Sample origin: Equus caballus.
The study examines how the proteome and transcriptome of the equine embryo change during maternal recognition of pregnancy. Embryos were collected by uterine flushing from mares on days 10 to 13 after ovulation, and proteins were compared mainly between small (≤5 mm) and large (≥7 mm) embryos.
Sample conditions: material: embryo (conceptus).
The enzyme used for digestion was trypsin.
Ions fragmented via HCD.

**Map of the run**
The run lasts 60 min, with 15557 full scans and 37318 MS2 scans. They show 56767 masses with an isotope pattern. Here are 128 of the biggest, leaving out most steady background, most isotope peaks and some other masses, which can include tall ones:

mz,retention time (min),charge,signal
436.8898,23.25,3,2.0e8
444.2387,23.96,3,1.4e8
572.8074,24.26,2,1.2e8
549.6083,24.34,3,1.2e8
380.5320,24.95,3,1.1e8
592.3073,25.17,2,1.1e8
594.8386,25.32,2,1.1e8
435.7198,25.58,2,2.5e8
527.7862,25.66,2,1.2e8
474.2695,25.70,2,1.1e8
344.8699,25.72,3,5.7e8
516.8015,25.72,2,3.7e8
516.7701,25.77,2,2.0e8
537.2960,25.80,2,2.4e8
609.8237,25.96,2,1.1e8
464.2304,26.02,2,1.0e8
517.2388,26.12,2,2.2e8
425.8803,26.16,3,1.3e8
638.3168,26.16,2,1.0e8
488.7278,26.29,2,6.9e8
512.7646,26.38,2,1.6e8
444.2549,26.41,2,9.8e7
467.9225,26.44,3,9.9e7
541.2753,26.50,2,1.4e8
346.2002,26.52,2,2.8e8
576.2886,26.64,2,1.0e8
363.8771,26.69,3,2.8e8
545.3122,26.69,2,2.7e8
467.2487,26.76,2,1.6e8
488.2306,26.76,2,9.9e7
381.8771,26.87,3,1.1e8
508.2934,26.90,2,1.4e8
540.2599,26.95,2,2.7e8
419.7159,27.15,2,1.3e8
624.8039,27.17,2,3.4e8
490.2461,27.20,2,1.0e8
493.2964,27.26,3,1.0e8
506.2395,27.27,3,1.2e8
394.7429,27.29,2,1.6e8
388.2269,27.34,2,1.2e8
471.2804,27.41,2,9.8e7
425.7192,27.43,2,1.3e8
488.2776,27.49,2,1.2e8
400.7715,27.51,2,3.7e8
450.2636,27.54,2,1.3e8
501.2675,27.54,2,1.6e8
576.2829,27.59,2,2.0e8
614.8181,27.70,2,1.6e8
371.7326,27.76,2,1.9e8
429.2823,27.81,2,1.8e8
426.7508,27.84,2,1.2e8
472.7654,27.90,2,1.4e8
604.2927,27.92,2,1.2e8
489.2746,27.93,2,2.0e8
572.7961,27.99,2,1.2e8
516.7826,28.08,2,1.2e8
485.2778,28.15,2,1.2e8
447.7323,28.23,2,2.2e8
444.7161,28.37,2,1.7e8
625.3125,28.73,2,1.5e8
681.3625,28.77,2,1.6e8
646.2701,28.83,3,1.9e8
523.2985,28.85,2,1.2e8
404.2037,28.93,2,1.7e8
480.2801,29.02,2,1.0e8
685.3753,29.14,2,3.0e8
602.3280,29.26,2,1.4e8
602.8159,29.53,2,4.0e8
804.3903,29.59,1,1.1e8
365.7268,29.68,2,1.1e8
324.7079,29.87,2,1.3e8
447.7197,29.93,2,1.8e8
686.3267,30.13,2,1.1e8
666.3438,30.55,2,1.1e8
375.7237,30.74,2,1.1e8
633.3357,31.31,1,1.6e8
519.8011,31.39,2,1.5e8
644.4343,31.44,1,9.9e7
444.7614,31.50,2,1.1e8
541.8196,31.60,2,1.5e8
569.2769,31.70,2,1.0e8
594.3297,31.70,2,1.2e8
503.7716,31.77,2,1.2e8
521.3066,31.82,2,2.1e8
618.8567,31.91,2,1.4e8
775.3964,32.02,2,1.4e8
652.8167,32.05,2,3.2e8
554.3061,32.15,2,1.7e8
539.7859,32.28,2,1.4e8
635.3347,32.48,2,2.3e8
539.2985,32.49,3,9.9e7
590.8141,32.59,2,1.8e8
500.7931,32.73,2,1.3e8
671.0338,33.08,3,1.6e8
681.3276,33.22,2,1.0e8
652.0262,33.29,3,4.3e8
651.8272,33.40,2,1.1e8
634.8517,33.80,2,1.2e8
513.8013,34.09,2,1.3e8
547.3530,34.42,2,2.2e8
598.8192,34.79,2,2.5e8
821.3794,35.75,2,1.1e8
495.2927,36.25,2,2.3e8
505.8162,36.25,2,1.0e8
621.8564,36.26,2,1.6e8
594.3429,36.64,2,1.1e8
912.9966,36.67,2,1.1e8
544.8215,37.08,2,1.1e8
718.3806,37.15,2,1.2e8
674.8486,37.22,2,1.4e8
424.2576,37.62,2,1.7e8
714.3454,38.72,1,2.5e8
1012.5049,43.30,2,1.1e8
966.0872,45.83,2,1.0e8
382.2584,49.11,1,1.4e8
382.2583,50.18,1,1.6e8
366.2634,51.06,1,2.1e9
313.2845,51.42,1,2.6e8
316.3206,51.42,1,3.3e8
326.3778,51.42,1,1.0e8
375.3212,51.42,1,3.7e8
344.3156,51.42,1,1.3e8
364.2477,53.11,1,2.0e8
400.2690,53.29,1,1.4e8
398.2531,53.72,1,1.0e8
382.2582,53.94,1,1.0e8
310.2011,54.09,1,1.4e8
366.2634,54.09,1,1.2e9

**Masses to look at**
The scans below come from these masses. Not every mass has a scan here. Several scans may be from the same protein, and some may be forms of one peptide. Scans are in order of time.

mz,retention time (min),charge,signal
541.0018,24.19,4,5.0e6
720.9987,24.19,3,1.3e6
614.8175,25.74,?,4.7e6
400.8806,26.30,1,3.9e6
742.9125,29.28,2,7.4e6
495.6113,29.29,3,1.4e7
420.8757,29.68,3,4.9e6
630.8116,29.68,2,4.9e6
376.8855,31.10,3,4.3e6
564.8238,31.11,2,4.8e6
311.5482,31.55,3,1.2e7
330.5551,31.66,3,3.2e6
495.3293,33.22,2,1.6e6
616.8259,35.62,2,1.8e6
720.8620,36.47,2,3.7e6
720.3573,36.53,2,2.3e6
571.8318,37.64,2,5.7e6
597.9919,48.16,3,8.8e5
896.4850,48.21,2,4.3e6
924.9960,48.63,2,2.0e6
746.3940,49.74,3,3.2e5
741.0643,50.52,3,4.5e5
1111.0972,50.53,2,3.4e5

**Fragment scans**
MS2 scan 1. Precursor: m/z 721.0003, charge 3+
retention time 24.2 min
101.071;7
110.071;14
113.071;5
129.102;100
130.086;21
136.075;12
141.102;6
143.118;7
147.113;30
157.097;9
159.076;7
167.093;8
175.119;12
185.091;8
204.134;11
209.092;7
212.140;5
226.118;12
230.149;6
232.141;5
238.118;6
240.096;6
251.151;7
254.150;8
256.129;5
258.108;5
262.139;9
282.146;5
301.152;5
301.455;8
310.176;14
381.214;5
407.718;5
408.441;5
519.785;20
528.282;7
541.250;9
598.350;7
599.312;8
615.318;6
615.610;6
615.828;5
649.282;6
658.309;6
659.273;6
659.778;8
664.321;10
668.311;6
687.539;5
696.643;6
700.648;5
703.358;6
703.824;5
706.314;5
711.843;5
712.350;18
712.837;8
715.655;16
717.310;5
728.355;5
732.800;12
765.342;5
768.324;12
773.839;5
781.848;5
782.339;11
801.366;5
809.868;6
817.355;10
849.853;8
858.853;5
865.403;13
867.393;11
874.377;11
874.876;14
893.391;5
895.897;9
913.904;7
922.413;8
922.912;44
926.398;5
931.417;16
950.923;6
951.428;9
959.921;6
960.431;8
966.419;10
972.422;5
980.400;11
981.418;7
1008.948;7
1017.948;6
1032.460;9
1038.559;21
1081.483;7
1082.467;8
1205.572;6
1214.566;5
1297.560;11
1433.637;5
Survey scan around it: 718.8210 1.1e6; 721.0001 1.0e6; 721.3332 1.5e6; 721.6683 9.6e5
Peptide matches:
  KTSPPSHETDTDHEAFAYK, 99%
Protein: Uterine serpin (D5SHI5)
Peak labels: 110.071 = immonium H; 129.102 = y1-H2O; 130.086 = y1-NH3; 136.075 = immonium Y; 147.113 = y1; 212.140 = b2-H2O; 230.149 = b2; 256.129 = y4-NH3++; 282.146 = internal SPP; 310.176 = y2; 381.214 = y3; 528.282 = y4; 541.250 = y9++; 599.312 = y5; 615.610 = y16+++; 649.282 = y11++; 717.310 = b13++; 728.355 = y6; 773.839 = y13-NH3++; 781.848 = b14++; 782.339 = y13++; 817.355 = b15++; 865.403 = y7; 874.377 = y15++; 874.876 = y15++ isotope; 913.904 = y16-H2O++; 922.912 = y16++; 926.398 = b17++; 966.419 = y17++; 1081.483 = y9; 1297.560 = y11; 1433.637 = b13

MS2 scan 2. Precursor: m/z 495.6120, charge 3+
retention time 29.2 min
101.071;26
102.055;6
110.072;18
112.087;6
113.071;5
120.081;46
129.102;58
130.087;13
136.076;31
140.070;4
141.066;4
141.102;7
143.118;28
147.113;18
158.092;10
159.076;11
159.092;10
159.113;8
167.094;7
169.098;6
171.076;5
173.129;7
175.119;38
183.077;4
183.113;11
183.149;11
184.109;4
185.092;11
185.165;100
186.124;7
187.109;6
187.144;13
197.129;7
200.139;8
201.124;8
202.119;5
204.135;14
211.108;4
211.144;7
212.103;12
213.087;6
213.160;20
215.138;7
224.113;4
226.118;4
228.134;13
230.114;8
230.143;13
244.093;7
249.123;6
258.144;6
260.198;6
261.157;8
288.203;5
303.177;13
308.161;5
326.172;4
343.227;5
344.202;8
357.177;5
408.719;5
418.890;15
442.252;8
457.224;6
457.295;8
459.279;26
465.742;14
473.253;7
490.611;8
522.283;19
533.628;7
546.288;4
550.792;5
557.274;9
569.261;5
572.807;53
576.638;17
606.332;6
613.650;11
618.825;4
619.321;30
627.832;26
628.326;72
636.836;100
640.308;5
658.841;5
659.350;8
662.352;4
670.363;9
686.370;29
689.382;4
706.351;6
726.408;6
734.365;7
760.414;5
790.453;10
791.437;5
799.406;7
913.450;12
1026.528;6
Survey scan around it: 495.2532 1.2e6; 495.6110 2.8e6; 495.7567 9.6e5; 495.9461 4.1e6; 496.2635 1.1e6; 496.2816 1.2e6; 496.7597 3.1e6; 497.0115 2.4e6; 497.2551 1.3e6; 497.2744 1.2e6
Peptide matches:
  LVQTLNELDRQR, 99%
Protein: Uterine serpin (D5SHI5)
Peak labels: 101.071 = immonium Q; 102.055 = immonium E; 112.087 = immonium R-NH3; 158.092 = y1-NH3; 175.119 = y1; 185.165 = a2; 187.144 = internal TL-CO; 197.129 = internal TL-H2O; 200.139 = internal VQ-CO; 202.119 = internal QT-CO; 212.103 = internal QT-H2O; 213.160 = b2; 215.138 = internal TL; 228.134 = internal VQ; 230.114 = internal QT; 230.143 = y3++; 244.093 = internal NE; 303.177 = y2; 344.202 = y5++; 357.177 = internal LNE; 408.719 = y6++; 442.252 = y3-NH3; 457.224 = y7-NH3++; 459.279 = y3; 465.742 = y7++; 522.283 = y8++; 557.274 = y4-NH3; 572.807 = y9++; 627.832 = y10-H2O++; 628.326 = y10-NH3++; 636.836 = y10++; 670.363 = y5-NH3; 686.370 = y11++; 799.406 = y6-NH3; 913.450 = y7-NH3

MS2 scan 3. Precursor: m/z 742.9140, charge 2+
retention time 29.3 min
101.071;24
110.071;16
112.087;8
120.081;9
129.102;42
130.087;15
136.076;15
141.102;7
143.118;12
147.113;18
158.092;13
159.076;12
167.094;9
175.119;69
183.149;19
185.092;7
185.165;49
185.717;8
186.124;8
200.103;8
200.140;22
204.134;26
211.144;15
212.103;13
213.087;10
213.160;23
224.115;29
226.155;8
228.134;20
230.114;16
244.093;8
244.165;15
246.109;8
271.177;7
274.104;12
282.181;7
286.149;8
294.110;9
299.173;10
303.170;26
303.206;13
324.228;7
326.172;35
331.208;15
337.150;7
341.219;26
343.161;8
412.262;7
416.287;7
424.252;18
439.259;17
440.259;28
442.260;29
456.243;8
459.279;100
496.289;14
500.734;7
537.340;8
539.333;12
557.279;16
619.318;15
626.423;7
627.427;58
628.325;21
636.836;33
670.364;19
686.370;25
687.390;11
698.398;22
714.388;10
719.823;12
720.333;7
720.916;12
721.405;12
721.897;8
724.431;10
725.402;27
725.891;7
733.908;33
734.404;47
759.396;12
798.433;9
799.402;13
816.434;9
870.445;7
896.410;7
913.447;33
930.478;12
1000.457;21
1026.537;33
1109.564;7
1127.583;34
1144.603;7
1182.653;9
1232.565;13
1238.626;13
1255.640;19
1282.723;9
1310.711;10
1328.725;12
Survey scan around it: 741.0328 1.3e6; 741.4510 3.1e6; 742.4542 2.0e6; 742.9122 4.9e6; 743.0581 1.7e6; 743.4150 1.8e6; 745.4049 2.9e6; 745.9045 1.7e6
Same neutral mass as scan 2, at another charge and at about the same time. Recurring here: that scan's b2, y1, y3, y10++ and y11++.
Peptide matches:
  LVQTLNELDRQR, 99%
Protein: Uterine serpin (D5SHI5)
Peak labels: 101.071 = immonium Q; 112.087 = immonium R-NH3; 158.092 = y1-NH3; 175.119 = y1; 185.165 = a2; 200.140 = internal VQ-CO; 212.103 = internal QT-H2O; 213.160 = b2; 228.134 = internal VQ; 230.114 = internal QT; 244.093 = internal NE; 286.149 = y2-NH3; 341.219 = b3; 424.252 = b4-H2O; 442.260 = b4; 459.279 = y3; 537.340 = b5-H2O; 557.279 = y4-NH3; 628.325 = y10-NH3++; 636.836 = y10++; 670.364 = y5-NH3; 686.370 = y11++; 687.390 = y5; 733.908 = prec-H2O++; 734.404 = prec-NH3++; 798.433 = b7; 799.402 = y6-NH3; 816.434 = y6; 913.447 = y7-NH3; 930.478 = y7; 1026.537 = b9; 1127.583 = y9-NH3; 1144.603 = y9; 1182.653 = b10; 1255.640 = y10-NH3; 1310.711 = b11

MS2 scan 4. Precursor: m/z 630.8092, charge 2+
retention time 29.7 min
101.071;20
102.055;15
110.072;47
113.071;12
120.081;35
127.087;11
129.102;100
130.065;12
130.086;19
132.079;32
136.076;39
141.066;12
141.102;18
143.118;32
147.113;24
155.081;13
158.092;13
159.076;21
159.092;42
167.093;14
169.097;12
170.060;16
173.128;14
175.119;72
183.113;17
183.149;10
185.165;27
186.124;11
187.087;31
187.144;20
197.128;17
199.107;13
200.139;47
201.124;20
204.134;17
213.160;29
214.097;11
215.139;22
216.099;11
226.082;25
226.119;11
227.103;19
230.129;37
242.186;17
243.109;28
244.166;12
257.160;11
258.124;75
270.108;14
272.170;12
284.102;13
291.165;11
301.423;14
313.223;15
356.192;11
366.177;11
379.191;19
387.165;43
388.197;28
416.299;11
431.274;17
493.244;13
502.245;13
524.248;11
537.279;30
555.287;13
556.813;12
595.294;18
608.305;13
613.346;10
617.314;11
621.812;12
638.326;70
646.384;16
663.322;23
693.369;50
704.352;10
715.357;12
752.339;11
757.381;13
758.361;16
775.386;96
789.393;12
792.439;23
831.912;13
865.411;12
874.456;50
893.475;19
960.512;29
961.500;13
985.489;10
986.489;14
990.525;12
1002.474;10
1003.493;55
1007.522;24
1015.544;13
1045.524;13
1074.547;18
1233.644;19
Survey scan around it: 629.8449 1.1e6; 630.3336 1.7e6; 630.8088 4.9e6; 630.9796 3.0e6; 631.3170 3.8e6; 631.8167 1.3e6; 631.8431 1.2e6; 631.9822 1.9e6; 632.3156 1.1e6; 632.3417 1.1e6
Peptide matches:
  AWEVHTSFQR, 99%
Protein: Uterine serpin (D5SHI5)
Peak labels: 101.071 = immonium Q; 102.055 = immonium E; 110.072 = immonium H; 120.081 = immonium F; 158.092 = y1-NH3; 159.092 = immonium W; 175.119 = y1; 230.129 = a2; 258.124 = b2; 366.177 = internal EVH; 379.191 = y6-H2O++; 387.165 = b3; 388.197 = y6++; 493.244 = y8-H2O++; 502.245 = y8++; 537.279 = y4; 595.294 = y9++; 621.812 = prec-H2O++; 638.326 = y5; 757.381 = y6-H2O; 758.361 = y6-NH3; 775.386 = y6; 874.456 = y7; 985.489 = y8-H2O; 1003.493 = y8

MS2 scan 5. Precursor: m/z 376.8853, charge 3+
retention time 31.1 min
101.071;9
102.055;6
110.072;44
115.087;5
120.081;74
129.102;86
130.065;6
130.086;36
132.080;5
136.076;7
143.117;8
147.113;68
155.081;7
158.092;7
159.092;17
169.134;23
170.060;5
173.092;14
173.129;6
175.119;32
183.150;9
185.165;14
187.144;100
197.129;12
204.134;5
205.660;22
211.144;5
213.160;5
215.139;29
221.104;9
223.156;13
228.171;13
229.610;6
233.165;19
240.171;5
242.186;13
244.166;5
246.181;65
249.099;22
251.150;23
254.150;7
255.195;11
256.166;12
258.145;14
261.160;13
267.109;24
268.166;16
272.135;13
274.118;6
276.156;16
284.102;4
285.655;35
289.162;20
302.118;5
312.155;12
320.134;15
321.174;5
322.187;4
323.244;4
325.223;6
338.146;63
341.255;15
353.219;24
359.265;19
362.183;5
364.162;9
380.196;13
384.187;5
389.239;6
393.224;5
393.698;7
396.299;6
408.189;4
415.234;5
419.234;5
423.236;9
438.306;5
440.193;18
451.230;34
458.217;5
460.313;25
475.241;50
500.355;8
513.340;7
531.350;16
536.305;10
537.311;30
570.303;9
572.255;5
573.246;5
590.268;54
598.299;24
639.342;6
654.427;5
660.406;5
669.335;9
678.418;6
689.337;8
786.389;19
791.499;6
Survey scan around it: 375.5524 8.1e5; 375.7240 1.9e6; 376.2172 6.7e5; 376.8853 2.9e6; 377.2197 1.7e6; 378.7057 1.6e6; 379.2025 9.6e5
Peptide matches:
  AEHLFATIVK, 99%
Protein: Uterine serpin (D5SHI5)
Peak labels: 102.055 = immonium E; 110.072 = immonium H; 120.081 = immonium F; 129.102 = y1-H2O; 130.086 = y1-NH3; 147.113 = y1; 173.092 = a2; 228.171 = y2-H2O; 246.181 = y2; 320.134 = b3-H2O; 338.146 = b3; 341.255 = y3-H2O; 359.265 = y3; 362.183 = internal EHL-H2O; 380.196 = internal EHL; 423.236 = a4; 451.230 = b4; 460.313 = y4; 513.340 = y5-H2O; 531.350 = y5; 570.303 = a5; 598.299 = b5; 660.406 = y6-H2O; 669.335 = b6; 678.418 = y6; 791.499 = y7

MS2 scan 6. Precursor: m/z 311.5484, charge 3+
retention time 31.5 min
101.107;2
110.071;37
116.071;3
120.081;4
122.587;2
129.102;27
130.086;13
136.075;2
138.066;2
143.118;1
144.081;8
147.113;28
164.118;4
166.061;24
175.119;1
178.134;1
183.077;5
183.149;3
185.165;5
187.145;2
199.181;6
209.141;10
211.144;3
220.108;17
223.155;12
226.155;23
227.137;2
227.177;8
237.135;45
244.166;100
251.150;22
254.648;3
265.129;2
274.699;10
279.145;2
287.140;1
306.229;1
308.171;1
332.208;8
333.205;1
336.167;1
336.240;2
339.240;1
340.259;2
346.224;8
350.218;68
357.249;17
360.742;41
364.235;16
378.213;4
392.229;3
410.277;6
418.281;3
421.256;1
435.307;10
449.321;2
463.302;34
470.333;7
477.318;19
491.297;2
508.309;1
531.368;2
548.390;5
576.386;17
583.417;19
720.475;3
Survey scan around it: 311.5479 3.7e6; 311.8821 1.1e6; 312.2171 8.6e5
Peptide matches:
  LVHLILPK, 99%
Protein: Uterine serpin (D5SHI5)
Peak labels: 101.107 = immonium K; 110.071 = immonium H; 122.587 = y2++; 129.102 = y1-H2O; 130.086 = y1-NH3; 147.113 = y1; 183.149 = internal LP-CO; 185.165 = a2; 199.181 = internal LI-CO; 209.141 = internal VH-CO; 211.144 = internal LP; 223.155 = internal HL-CO; 226.155 = y2-H2O; 227.137 = y2-NH3; 227.177 = internal LI; 237.135 = internal VH; 244.166 = y2; 251.150 = internal HL; 332.208 = b3-H2O; 339.240 = y3-H2O; 340.259 = internal LIL; 350.218 = b3; 357.249 = y3; 360.742 = y6++; 364.235 = internal HLI; 410.277 = y7++; 435.307 = a4; 463.302 = b4; 470.333 = y4; 477.318 = internal HLIL; 548.390 = a5; 576.386 = b5; 583.417 = y5; 720.475 = y6

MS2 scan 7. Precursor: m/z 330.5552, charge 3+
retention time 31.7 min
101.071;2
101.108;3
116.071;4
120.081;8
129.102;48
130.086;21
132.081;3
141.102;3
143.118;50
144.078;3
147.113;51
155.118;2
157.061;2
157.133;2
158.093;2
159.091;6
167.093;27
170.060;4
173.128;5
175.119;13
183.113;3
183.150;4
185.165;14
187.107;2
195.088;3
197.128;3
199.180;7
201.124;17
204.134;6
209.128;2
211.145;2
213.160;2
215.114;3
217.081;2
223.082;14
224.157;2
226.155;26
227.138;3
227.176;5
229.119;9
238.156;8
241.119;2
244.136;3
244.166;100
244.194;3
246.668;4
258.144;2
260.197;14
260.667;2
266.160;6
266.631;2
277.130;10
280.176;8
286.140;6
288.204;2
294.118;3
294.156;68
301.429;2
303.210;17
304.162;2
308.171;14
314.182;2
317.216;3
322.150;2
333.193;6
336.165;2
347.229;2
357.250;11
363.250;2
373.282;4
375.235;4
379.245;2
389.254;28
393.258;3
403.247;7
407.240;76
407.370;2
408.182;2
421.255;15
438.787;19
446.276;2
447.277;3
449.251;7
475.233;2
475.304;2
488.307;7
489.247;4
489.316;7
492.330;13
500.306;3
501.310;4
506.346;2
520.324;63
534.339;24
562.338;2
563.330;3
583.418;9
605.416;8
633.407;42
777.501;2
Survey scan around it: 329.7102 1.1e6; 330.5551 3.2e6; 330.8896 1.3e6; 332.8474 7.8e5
Compared with scan 6, the neutral mass is about 57.02 Da heavier. Recurring here: that scan's y1, y2, y3 and y5. Shifted by that mass, divided by the ion's charge: that scan's b3 to 407.240, b4 to 520.324, b5 to 633.407, y6 to 777.501, y6++ to 389.254.
Peptide matches:
  LVH[Carbamidomethyl]LILPK, 90%
Protein: Uterine serpin (D5SHI5)
Peak labels: 101.108 = immonium K; 129.102 = y1-H2O; 130.086 = y1-NH3; 147.113 = y1; 183.150 = internal LP-CO; 185.165 = a2; 199.180 = internal LI-CO; 211.145 = internal LP; 213.160 = b2; 226.155 = y2-H2O; 227.138 = y2-NH3; 227.176 = internal LI; 244.166 = y2; 260.667 = b4++; 266.160 = internal VH[Carbamidomethyl]-CO; 280.176 = internal H[Carbamidomethyl]L-CO; 294.156 = internal VH[Carbamidomethyl]; 308.171 = internal H[Carbamidomethyl]L; 357.250 = y3; 379.245 = a3; 389.254 = y6++; 407.240 = b3; 421.255 = internal H[Carbamidomethyl]LI; 438.787 = y7++; 492.330 = a4; 520.324 = b4; 534.339 = internal H[Carbamidomethyl]LIL; 583.418 = y5; 605.416 = a5; 633.407 = b5; 777.501 = y6

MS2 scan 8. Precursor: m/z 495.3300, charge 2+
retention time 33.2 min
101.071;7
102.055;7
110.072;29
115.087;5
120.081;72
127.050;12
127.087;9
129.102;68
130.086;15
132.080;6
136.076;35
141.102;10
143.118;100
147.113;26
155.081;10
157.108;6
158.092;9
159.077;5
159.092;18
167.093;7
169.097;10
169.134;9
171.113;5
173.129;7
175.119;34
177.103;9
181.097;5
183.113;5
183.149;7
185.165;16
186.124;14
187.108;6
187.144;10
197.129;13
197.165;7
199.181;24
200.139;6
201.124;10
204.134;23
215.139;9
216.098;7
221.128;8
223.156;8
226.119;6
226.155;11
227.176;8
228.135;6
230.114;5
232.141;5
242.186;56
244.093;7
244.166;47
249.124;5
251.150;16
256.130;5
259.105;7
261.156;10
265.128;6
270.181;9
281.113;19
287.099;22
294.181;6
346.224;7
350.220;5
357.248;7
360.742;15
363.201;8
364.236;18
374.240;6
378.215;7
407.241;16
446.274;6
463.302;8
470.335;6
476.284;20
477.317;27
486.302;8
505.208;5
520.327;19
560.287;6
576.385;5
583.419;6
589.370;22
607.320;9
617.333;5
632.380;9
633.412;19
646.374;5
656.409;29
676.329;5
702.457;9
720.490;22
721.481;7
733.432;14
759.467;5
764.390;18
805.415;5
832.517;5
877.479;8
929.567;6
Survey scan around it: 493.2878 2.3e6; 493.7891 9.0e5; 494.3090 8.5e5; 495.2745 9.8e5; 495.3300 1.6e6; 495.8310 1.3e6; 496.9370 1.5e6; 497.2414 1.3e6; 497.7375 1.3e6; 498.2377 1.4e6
The same neutral mass as scan 7, in a different charge state, but 2 min later. A modification may sit on another residue here, which would move the fragments between the two sites. Shared peaks include that scan's b3, b4, b5, y1, y2, y3 and y5.
Peptide matches:
  [Carbamidomethyl]-LVHLILPK, 85%
  anything else, 15%
Protein: Uterine serpin (D5SHI5)
Peak labels: 110.072 = immonium H; 129.102 = y1-H2O; 130.086 = y1-NH3; 143.118 = a1; 147.113 = y1; 171.113 = b1; 226.155 = y2-H2O; 242.186 = a2; 244.166 = y2; 270.181 = b2; 350.220 = internal VHL; 357.248 = y3; 360.742 = y6++; 364.236 = internal HLI; 407.241 = b3; 463.302 = internal VHLI; 470.335 = y4; 477.317 = internal HLIL; 520.327 = b4; 583.419 = y5; 633.412 = b5

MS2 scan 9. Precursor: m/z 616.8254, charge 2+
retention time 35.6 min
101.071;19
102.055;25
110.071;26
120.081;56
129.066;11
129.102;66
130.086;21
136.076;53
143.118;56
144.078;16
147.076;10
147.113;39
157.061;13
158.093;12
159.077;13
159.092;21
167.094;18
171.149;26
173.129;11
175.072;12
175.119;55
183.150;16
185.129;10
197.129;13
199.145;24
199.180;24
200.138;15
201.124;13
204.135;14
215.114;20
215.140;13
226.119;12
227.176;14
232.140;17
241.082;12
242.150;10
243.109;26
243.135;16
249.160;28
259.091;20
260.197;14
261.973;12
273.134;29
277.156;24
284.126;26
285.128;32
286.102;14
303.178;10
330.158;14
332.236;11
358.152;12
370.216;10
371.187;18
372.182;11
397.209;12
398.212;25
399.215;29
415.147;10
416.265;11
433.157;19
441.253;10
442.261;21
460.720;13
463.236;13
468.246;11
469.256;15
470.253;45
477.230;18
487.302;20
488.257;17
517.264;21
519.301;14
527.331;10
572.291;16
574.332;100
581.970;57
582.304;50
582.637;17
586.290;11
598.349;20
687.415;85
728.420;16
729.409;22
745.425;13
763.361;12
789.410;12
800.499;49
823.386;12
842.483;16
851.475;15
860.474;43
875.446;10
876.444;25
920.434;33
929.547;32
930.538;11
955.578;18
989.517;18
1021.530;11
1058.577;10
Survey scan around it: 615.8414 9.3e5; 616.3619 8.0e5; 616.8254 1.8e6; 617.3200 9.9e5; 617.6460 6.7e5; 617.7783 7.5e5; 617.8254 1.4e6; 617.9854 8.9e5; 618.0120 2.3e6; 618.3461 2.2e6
Peptide matches:
  SSEELLSALQR, 99%
Protein: Unconventional myosin-VI (MYO6, A0A9L0SQC2)
Peak labels: 101.071 = immonium Q; 102.055 = immonium E; 147.076 = a2; 157.061 = b2-H2O; 158.093 = y1-NH3; 175.072 = b2; 175.119 = y1; 286.102 = b3-H2O; 303.178 = y2; 415.147 = b4-H2O; 416.265 = y3; 433.157 = b4; 487.302 = y4; 574.332 = y5; 687.415 = y6; 800.499 = y7; 929.547 = y8; 1058.577 = y9

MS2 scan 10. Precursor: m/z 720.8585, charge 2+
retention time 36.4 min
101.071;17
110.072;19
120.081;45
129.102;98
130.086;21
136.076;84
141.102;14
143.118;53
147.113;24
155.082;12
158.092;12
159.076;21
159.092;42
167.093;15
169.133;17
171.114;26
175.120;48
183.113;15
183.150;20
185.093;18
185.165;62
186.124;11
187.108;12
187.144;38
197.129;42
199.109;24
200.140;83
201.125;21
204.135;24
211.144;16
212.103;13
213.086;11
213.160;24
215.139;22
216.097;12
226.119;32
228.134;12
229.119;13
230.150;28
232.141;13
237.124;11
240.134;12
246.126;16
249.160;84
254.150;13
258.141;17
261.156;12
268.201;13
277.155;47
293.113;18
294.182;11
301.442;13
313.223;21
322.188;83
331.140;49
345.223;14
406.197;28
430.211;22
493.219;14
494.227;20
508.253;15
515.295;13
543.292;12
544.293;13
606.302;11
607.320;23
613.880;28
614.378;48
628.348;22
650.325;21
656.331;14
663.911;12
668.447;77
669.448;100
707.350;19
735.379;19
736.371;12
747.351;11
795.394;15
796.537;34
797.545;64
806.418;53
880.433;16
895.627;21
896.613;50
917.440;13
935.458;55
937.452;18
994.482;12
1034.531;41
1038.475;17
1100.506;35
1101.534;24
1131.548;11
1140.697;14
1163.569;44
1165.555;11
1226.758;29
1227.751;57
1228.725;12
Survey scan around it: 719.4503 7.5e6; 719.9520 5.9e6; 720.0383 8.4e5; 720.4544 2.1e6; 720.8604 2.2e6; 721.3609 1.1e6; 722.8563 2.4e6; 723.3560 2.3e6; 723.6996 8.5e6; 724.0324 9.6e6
Peptide matches:
  LYEVEAQVADFR with an M+1 precursor, 90%
Protein: Uterine serpin (D5SHI5)
Peak labels: 101.071 = immonium Q; 120.081 = immonium F; 136.076 = immonium Y; 158.092 = y1-NH3; 175.120 = y1; 249.160 = a2; 277.155 = b2; 322.188 = y2; 406.197 = b3; 508.253 = y4; 607.320 = y5; 735.379 = y6; 806.418 = y7; 917.440 = y8-H2O; 935.458 = y8; 1034.531 = y9; 1163.569 = y10

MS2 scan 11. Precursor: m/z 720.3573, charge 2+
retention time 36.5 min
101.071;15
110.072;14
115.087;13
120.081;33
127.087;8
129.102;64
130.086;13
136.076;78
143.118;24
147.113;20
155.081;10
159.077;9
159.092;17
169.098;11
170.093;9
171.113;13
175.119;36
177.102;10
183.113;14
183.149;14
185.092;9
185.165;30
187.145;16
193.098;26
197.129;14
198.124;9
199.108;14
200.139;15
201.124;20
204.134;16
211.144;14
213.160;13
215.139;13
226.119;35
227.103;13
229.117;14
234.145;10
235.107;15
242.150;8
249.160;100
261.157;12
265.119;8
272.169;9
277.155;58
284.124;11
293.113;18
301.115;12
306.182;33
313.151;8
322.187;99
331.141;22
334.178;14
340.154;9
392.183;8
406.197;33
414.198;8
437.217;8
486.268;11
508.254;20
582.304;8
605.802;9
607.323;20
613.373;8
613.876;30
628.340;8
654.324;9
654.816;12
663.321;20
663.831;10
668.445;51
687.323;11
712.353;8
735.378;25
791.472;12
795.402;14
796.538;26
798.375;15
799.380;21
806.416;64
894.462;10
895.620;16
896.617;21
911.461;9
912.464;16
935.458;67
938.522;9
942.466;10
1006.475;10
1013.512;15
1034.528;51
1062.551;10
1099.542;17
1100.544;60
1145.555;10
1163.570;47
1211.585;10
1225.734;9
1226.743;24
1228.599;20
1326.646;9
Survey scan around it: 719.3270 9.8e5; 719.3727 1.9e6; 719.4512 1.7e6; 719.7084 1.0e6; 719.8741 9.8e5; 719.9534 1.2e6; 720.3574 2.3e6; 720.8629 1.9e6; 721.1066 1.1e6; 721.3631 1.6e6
Peptide matches:
  LYEVEAQVADFR, 90%
Protein: Uterine serpin (D5SHI5)
Peak labels: 101.071 = immonium Q; 120.081 = immonium F; 136.076 = immonium Y; 143.118 = internal VA-CO; 171.113 = internal VA; 175.119 = y1; 201.124 = internal EV-CO; 229.117 = internal EV; 249.160 = a2; 265.119 = internal YE-CO; 277.155 = b2; 293.113 = internal YE; 322.187 = y2; 392.183 = internal YEV; 406.197 = b3; 414.198 = internal QVAD; 437.217 = y3; 508.254 = y4; 607.323 = y5; 654.816 = y11-H2O++; 735.378 = y6; 806.416 = y7; 935.458 = y8; 1034.528 = y9; 1145.555 = y10-H2O; 1163.570 = y10; 1326.646 = y11
Looks chimeric with: IPQSTLSEFYPR (2+), giving 211.144 = b2; 582.304 = y4; 798.375 = y6; 911.461 = y7; 1099.542 = y9

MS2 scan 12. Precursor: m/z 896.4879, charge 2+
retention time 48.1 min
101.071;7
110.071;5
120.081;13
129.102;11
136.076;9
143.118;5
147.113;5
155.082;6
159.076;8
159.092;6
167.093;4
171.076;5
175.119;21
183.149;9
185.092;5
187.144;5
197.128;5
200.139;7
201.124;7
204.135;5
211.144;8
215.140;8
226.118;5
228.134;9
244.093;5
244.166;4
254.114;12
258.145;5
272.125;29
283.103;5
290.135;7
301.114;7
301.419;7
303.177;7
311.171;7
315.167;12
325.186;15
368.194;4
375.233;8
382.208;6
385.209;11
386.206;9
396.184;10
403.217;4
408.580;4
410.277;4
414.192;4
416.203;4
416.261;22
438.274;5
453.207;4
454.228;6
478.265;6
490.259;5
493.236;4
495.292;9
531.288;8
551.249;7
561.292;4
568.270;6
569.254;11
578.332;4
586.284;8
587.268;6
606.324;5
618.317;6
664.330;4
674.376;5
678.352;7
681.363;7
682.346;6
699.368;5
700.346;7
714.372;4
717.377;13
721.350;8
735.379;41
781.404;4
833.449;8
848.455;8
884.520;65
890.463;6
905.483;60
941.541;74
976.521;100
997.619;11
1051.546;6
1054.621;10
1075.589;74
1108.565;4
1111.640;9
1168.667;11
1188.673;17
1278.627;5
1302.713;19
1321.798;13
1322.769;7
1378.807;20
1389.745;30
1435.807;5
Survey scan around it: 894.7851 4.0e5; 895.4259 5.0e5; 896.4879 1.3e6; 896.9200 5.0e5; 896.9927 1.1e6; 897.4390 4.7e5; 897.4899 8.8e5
Peptide matches:
  STTLSNLVAGLGFDLQR, 99%
Protein: Uterine serpin (D5SHI5)
Peak labels: 101.071 = immonium Q; 120.081 = immonium F; 171.076 = b2-H2O; 175.119 = y1; 187.144 = internal TL-CO; 197.128 = internal TL-H2O; 200.139 = internal NL-CO; 201.124 = internal LS; 215.140 = internal TL; 228.134 = internal NL; 272.125 = b3-H2O; 290.135 = b3; 303.177 = y2; 315.167 = internal LSN; 385.209 = b4-H2O; 403.217 = b4; 416.261 = y3; 531.288 = y4; 586.284 = b6-H2O; 587.268 = b6-NH3; 678.352 = y5; 699.368 = b7-H2O; 700.346 = b7-NH3; 717.377 = b7; 735.379 = y6; 848.455 = y7; 905.483 = y8; 976.521 = y9; 1075.589 = y10; 1188.673 = y11; 1302.713 = y12; 1389.745 = y13

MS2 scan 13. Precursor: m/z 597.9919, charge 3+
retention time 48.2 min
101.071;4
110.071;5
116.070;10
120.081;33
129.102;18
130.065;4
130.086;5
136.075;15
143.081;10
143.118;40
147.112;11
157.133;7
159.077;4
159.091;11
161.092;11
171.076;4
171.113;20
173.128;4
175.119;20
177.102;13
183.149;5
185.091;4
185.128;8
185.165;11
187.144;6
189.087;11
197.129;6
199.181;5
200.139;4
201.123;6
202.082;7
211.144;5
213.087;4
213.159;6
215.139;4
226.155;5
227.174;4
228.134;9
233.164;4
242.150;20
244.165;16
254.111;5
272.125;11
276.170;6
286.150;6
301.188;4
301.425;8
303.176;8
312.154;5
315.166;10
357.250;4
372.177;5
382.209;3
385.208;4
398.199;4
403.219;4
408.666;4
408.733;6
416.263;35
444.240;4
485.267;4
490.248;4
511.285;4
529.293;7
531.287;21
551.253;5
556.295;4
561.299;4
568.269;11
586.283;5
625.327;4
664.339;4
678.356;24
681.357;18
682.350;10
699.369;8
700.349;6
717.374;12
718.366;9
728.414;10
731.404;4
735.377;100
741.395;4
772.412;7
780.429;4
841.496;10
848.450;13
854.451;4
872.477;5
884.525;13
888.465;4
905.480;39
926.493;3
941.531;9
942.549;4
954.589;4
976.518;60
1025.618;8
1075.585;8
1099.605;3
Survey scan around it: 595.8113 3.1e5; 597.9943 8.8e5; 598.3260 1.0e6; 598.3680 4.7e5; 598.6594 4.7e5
Same neutral mass as scan 12, at another charge and at about the same time. Shared peaks include that scan's y2, y3, y4, y5, y6, y8, y9 and y10.
Peptide matches:
  STTLSNLVAGLGFDLQR, 99%
Protein: Uterine serpin (D5SHI5)
Peak labels: 101.071 = immonium Q; 120.081 = immonium F; 143.118 = internal VA-CO; 161.092 = a2; 171.076 = b2-H2O; 171.113 = internal VA; 173.128 = internal LS-CO; 175.119 = y1; 185.165 = internal LV-CO; 187.144 = internal TL-CO; 189.087 = b2; 197.129 = internal TL-H2O; 200.139 = internal NL-CO; 201.123 = internal LS; 202.082 = internal SN; 213.159 = internal LV; 215.139 = internal TL; 228.134 = internal NL; 242.150 = internal LQ; 272.125 = b3-H2O; 286.150 = y2-NH3; 303.176 = y2; 315.166 = internal LSN; 385.208 = b4-H2O; 403.219 = b4; 416.263 = y3; 444.240 = y8-H2O++; 490.248 = b5; 529.293 = y10-H2O++; 531.287 = y4; 586.283 = b6-H2O; 678.356 = y5; 699.369 = b7-H2O; 700.349 = b7-NH3; 717.374 = b7; 735.377 = y6; 905.480 = y8; 926.493 = b10-H2O; 976.518 = y9; 1075.585 = y10

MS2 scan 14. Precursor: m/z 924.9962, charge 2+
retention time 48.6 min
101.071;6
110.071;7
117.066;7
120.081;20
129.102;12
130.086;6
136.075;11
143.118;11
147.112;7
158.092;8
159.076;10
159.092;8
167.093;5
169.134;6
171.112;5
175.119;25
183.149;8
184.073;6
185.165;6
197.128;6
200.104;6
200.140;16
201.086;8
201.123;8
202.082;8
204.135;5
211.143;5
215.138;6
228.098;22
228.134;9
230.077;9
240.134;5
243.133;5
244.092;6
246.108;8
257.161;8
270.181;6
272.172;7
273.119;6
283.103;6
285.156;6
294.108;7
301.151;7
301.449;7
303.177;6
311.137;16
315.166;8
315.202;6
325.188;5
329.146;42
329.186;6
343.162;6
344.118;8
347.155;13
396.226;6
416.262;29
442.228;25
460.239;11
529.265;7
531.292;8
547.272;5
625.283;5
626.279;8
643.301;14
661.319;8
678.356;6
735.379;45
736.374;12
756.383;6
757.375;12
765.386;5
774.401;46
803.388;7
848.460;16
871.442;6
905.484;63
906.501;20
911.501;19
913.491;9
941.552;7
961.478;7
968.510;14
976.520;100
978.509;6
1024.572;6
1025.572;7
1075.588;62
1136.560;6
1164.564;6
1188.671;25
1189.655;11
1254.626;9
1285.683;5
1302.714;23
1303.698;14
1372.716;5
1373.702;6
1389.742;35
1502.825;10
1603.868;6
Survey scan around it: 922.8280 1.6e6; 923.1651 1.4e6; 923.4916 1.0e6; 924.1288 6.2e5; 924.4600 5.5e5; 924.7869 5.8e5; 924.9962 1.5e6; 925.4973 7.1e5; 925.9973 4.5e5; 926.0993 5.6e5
Compared with scan 12, the neutral mass is about 57.02 Da heavier. Shared peaks include that scan's y6, y7, y8, y9, y10, y11, y12 and y13. Shifted by that mass: scan 12's b3 to 347.155, b4 to 460.239, b7 to 774.401.
Peptide matches:
  [Carbamidomethyl]-STTLSNLVAGLGFDLQR, 65%
  anything else, 35%
Protein: Uterine serpin (D5SHI5), if the peptide is right
Peak labels: 101.071 = immonium Q; 117.066 = a1; 120.081 = immonium F; 143.118 = internal VA-CO; 158.092 = y1-NH3; 171.112 = internal VA; 175.119 = y1; 184.073 = internal SN-H2O; 197.128 = internal TL-H2O; 200.140 = internal NL-CO; 201.123 = internal LS; 202.082 = internal SN; 215.138 = internal TL; 228.098 = b2-H2O; 228.134 = internal NL; 246.108 = b2; 303.177 = y2; 315.166 = internal LSN; 329.146 = b3-H2O; 347.155 = b3; 416.262 = y3; 442.228 = b4-H2O; 460.239 = b4; 529.265 = b5-H2O; 531.292 = y4; 547.272 = b5; 643.301 = b6-H2O; 661.319 = b6; 678.356 = y5; 735.379 = y6; 756.383 = b7-H2O; 757.375 = b7-NH3; 774.401 = b7; 848.460 = y7; 905.484 = y8; 976.520 = y9; 1075.588 = y10; 1188.671 = y11; 1285.683 = y12-NH3; 1302.714 = y12; 1372.716 = y13-NH3; 1389.742 = y13; 1502.825 = y14; 1603.868 = y15

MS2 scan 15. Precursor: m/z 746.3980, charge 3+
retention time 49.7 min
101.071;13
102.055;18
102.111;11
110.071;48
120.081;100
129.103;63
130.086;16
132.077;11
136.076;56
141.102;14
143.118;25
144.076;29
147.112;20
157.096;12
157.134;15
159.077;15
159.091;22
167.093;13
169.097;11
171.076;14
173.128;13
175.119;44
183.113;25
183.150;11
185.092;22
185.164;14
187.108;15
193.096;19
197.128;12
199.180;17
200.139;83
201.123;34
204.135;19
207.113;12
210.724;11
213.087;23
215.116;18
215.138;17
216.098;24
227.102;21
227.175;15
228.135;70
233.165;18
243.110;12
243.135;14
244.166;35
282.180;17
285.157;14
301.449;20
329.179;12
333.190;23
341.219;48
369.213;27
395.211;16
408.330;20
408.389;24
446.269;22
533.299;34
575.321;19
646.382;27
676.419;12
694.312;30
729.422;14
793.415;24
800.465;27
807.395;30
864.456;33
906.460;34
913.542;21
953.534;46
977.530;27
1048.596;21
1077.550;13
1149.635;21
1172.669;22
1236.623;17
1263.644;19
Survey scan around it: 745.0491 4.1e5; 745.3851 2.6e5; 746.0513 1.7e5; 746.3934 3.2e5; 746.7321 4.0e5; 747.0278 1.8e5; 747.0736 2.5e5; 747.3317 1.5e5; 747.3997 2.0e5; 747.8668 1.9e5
Peptide matches:
  NLIFSPESISTALAM[Oxidation]LSLGTR, 99%
Protein: Uterine serpin (D5SHI5)
Peak labels: 102.055 = immonium E; 120.081 = immonium F; 175.119 = y1; 200.139 = a2; 228.135 = b2; 333.190 = y3; 341.219 = b3; 446.269 = y4; 533.299 = y5; 575.321 = b5; 646.382 = y6; 729.422 = y7-CH4SO; 793.415 = y7; 800.465 = y8-CH4SO; 864.456 = y8; 913.542 = y9-CH4SO; 977.530 = y9; 1048.596 = y10; 1149.635 = y11; 1172.669 = y12-CH4SO

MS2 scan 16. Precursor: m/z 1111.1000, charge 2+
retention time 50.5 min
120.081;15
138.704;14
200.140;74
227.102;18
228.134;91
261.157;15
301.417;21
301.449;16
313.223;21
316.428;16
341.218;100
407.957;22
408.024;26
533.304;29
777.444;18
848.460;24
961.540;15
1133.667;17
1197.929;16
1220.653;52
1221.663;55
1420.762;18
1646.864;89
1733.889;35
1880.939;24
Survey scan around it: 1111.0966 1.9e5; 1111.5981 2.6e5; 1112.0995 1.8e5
Against scan 15, this peptide measures about 15.99 Da lighter. The peaks in common include scan 15's b2, b3 and y5. Shifted by that mass: scan 15's y7 to 777.444, y8 to 848.460, y9 to 961.540.
Peptide matches:
  NLIFSPESISTALAMLSLGTR, 99%
Protein: Uterine serpin (D5SHI5)
Peak labels: 120.081 = immonium F; 200.140 = a2; 227.102 = internal PE; 228.134 = b2; 261.157 = internal IF; 313.223 = a3; 341.218 = b3; 533.304 = y5; 777.444 = y7; 848.460 = y8; 961.540 = y9; 1220.653 = y12; 1221.663 = y12 isotope; 1420.762 = y14; 1646.864 = y16; 1733.889 = y17; 1880.939 = y18

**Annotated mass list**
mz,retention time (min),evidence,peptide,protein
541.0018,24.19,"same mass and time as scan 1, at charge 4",KTSPPSHETDTDHEAFAYK,Uterine serpin (D5SHI5)
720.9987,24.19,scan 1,KTSPPSHETDTDHEAFAYK,Uterine serpin (D5SHI5)
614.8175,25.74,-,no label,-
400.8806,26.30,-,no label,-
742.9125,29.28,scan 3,LVQTLNELDRQR,Uterine serpin (D5SHI5)
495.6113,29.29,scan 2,LVQTLNELDRQR,Uterine serpin (D5SHI5)
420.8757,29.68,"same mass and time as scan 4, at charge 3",AWEVHTSFQR,Uterine serpin (D5SHI5)
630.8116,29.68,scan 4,AWEVHTSFQR,Uterine serpin (D5SHI5)
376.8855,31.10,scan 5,AEHLFATIVK,Uterine serpin (D5SHI5)
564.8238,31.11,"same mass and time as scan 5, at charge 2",AEHLFATIVK,Uterine serpin (D5SHI5)
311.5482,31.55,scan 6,LVHLILPK,Uterine serpin (D5SHI5)
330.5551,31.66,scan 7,LVH[Carbamidomethyl]LILPK,Uterine serpin (D5SHI5)
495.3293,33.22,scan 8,[Carbamidomethyl]-LVHLILPK,Uterine serpin (D5SHI5)
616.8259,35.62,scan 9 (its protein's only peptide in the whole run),SSEELLSALQR,MYO6 (rests on one peptide)
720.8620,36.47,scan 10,LYEVEAQVADFR with an M+1 precursor,Uterine serpin (D5SHI5)
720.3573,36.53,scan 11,LYEVEAQVADFR,Uterine serpin (D5SHI5)
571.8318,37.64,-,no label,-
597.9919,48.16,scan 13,STTLSNLVAGLGFDLQR,Uterine serpin (D5SHI5)
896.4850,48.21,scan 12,STTLSNLVAGLGFDLQR,Uterine serpin (D5SHI5)
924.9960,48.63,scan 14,[Carbamidomethyl]-STTLSNLVAGLGFDLQR (uncertain),"Uterine serpin (D5SHI5), if the peptide is right"
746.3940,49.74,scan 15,NLIFSPESISTALAM[Oxidation]LSLGTR,Uterine serpin (D5SHI5)
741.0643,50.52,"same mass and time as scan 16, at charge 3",NLIFSPESISTALAMLSLGTR,Uterine serpin (D5SHI5)
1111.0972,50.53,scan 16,NLIFSPESISTALAMLSLGTR,Uterine serpin (D5SHI5)

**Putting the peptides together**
- Scans 1, 2, 3, 4, 5, 6, 7, 8, 10, 11, 12, 13, 15 and 16: 8 peptides of Uterine serpin (D5SHI5). These scans cover residues 42-60, 73-110, 113-134, 161-172, 256-265 and 306-313 of its 421 residues. Scan 14 may belong here too.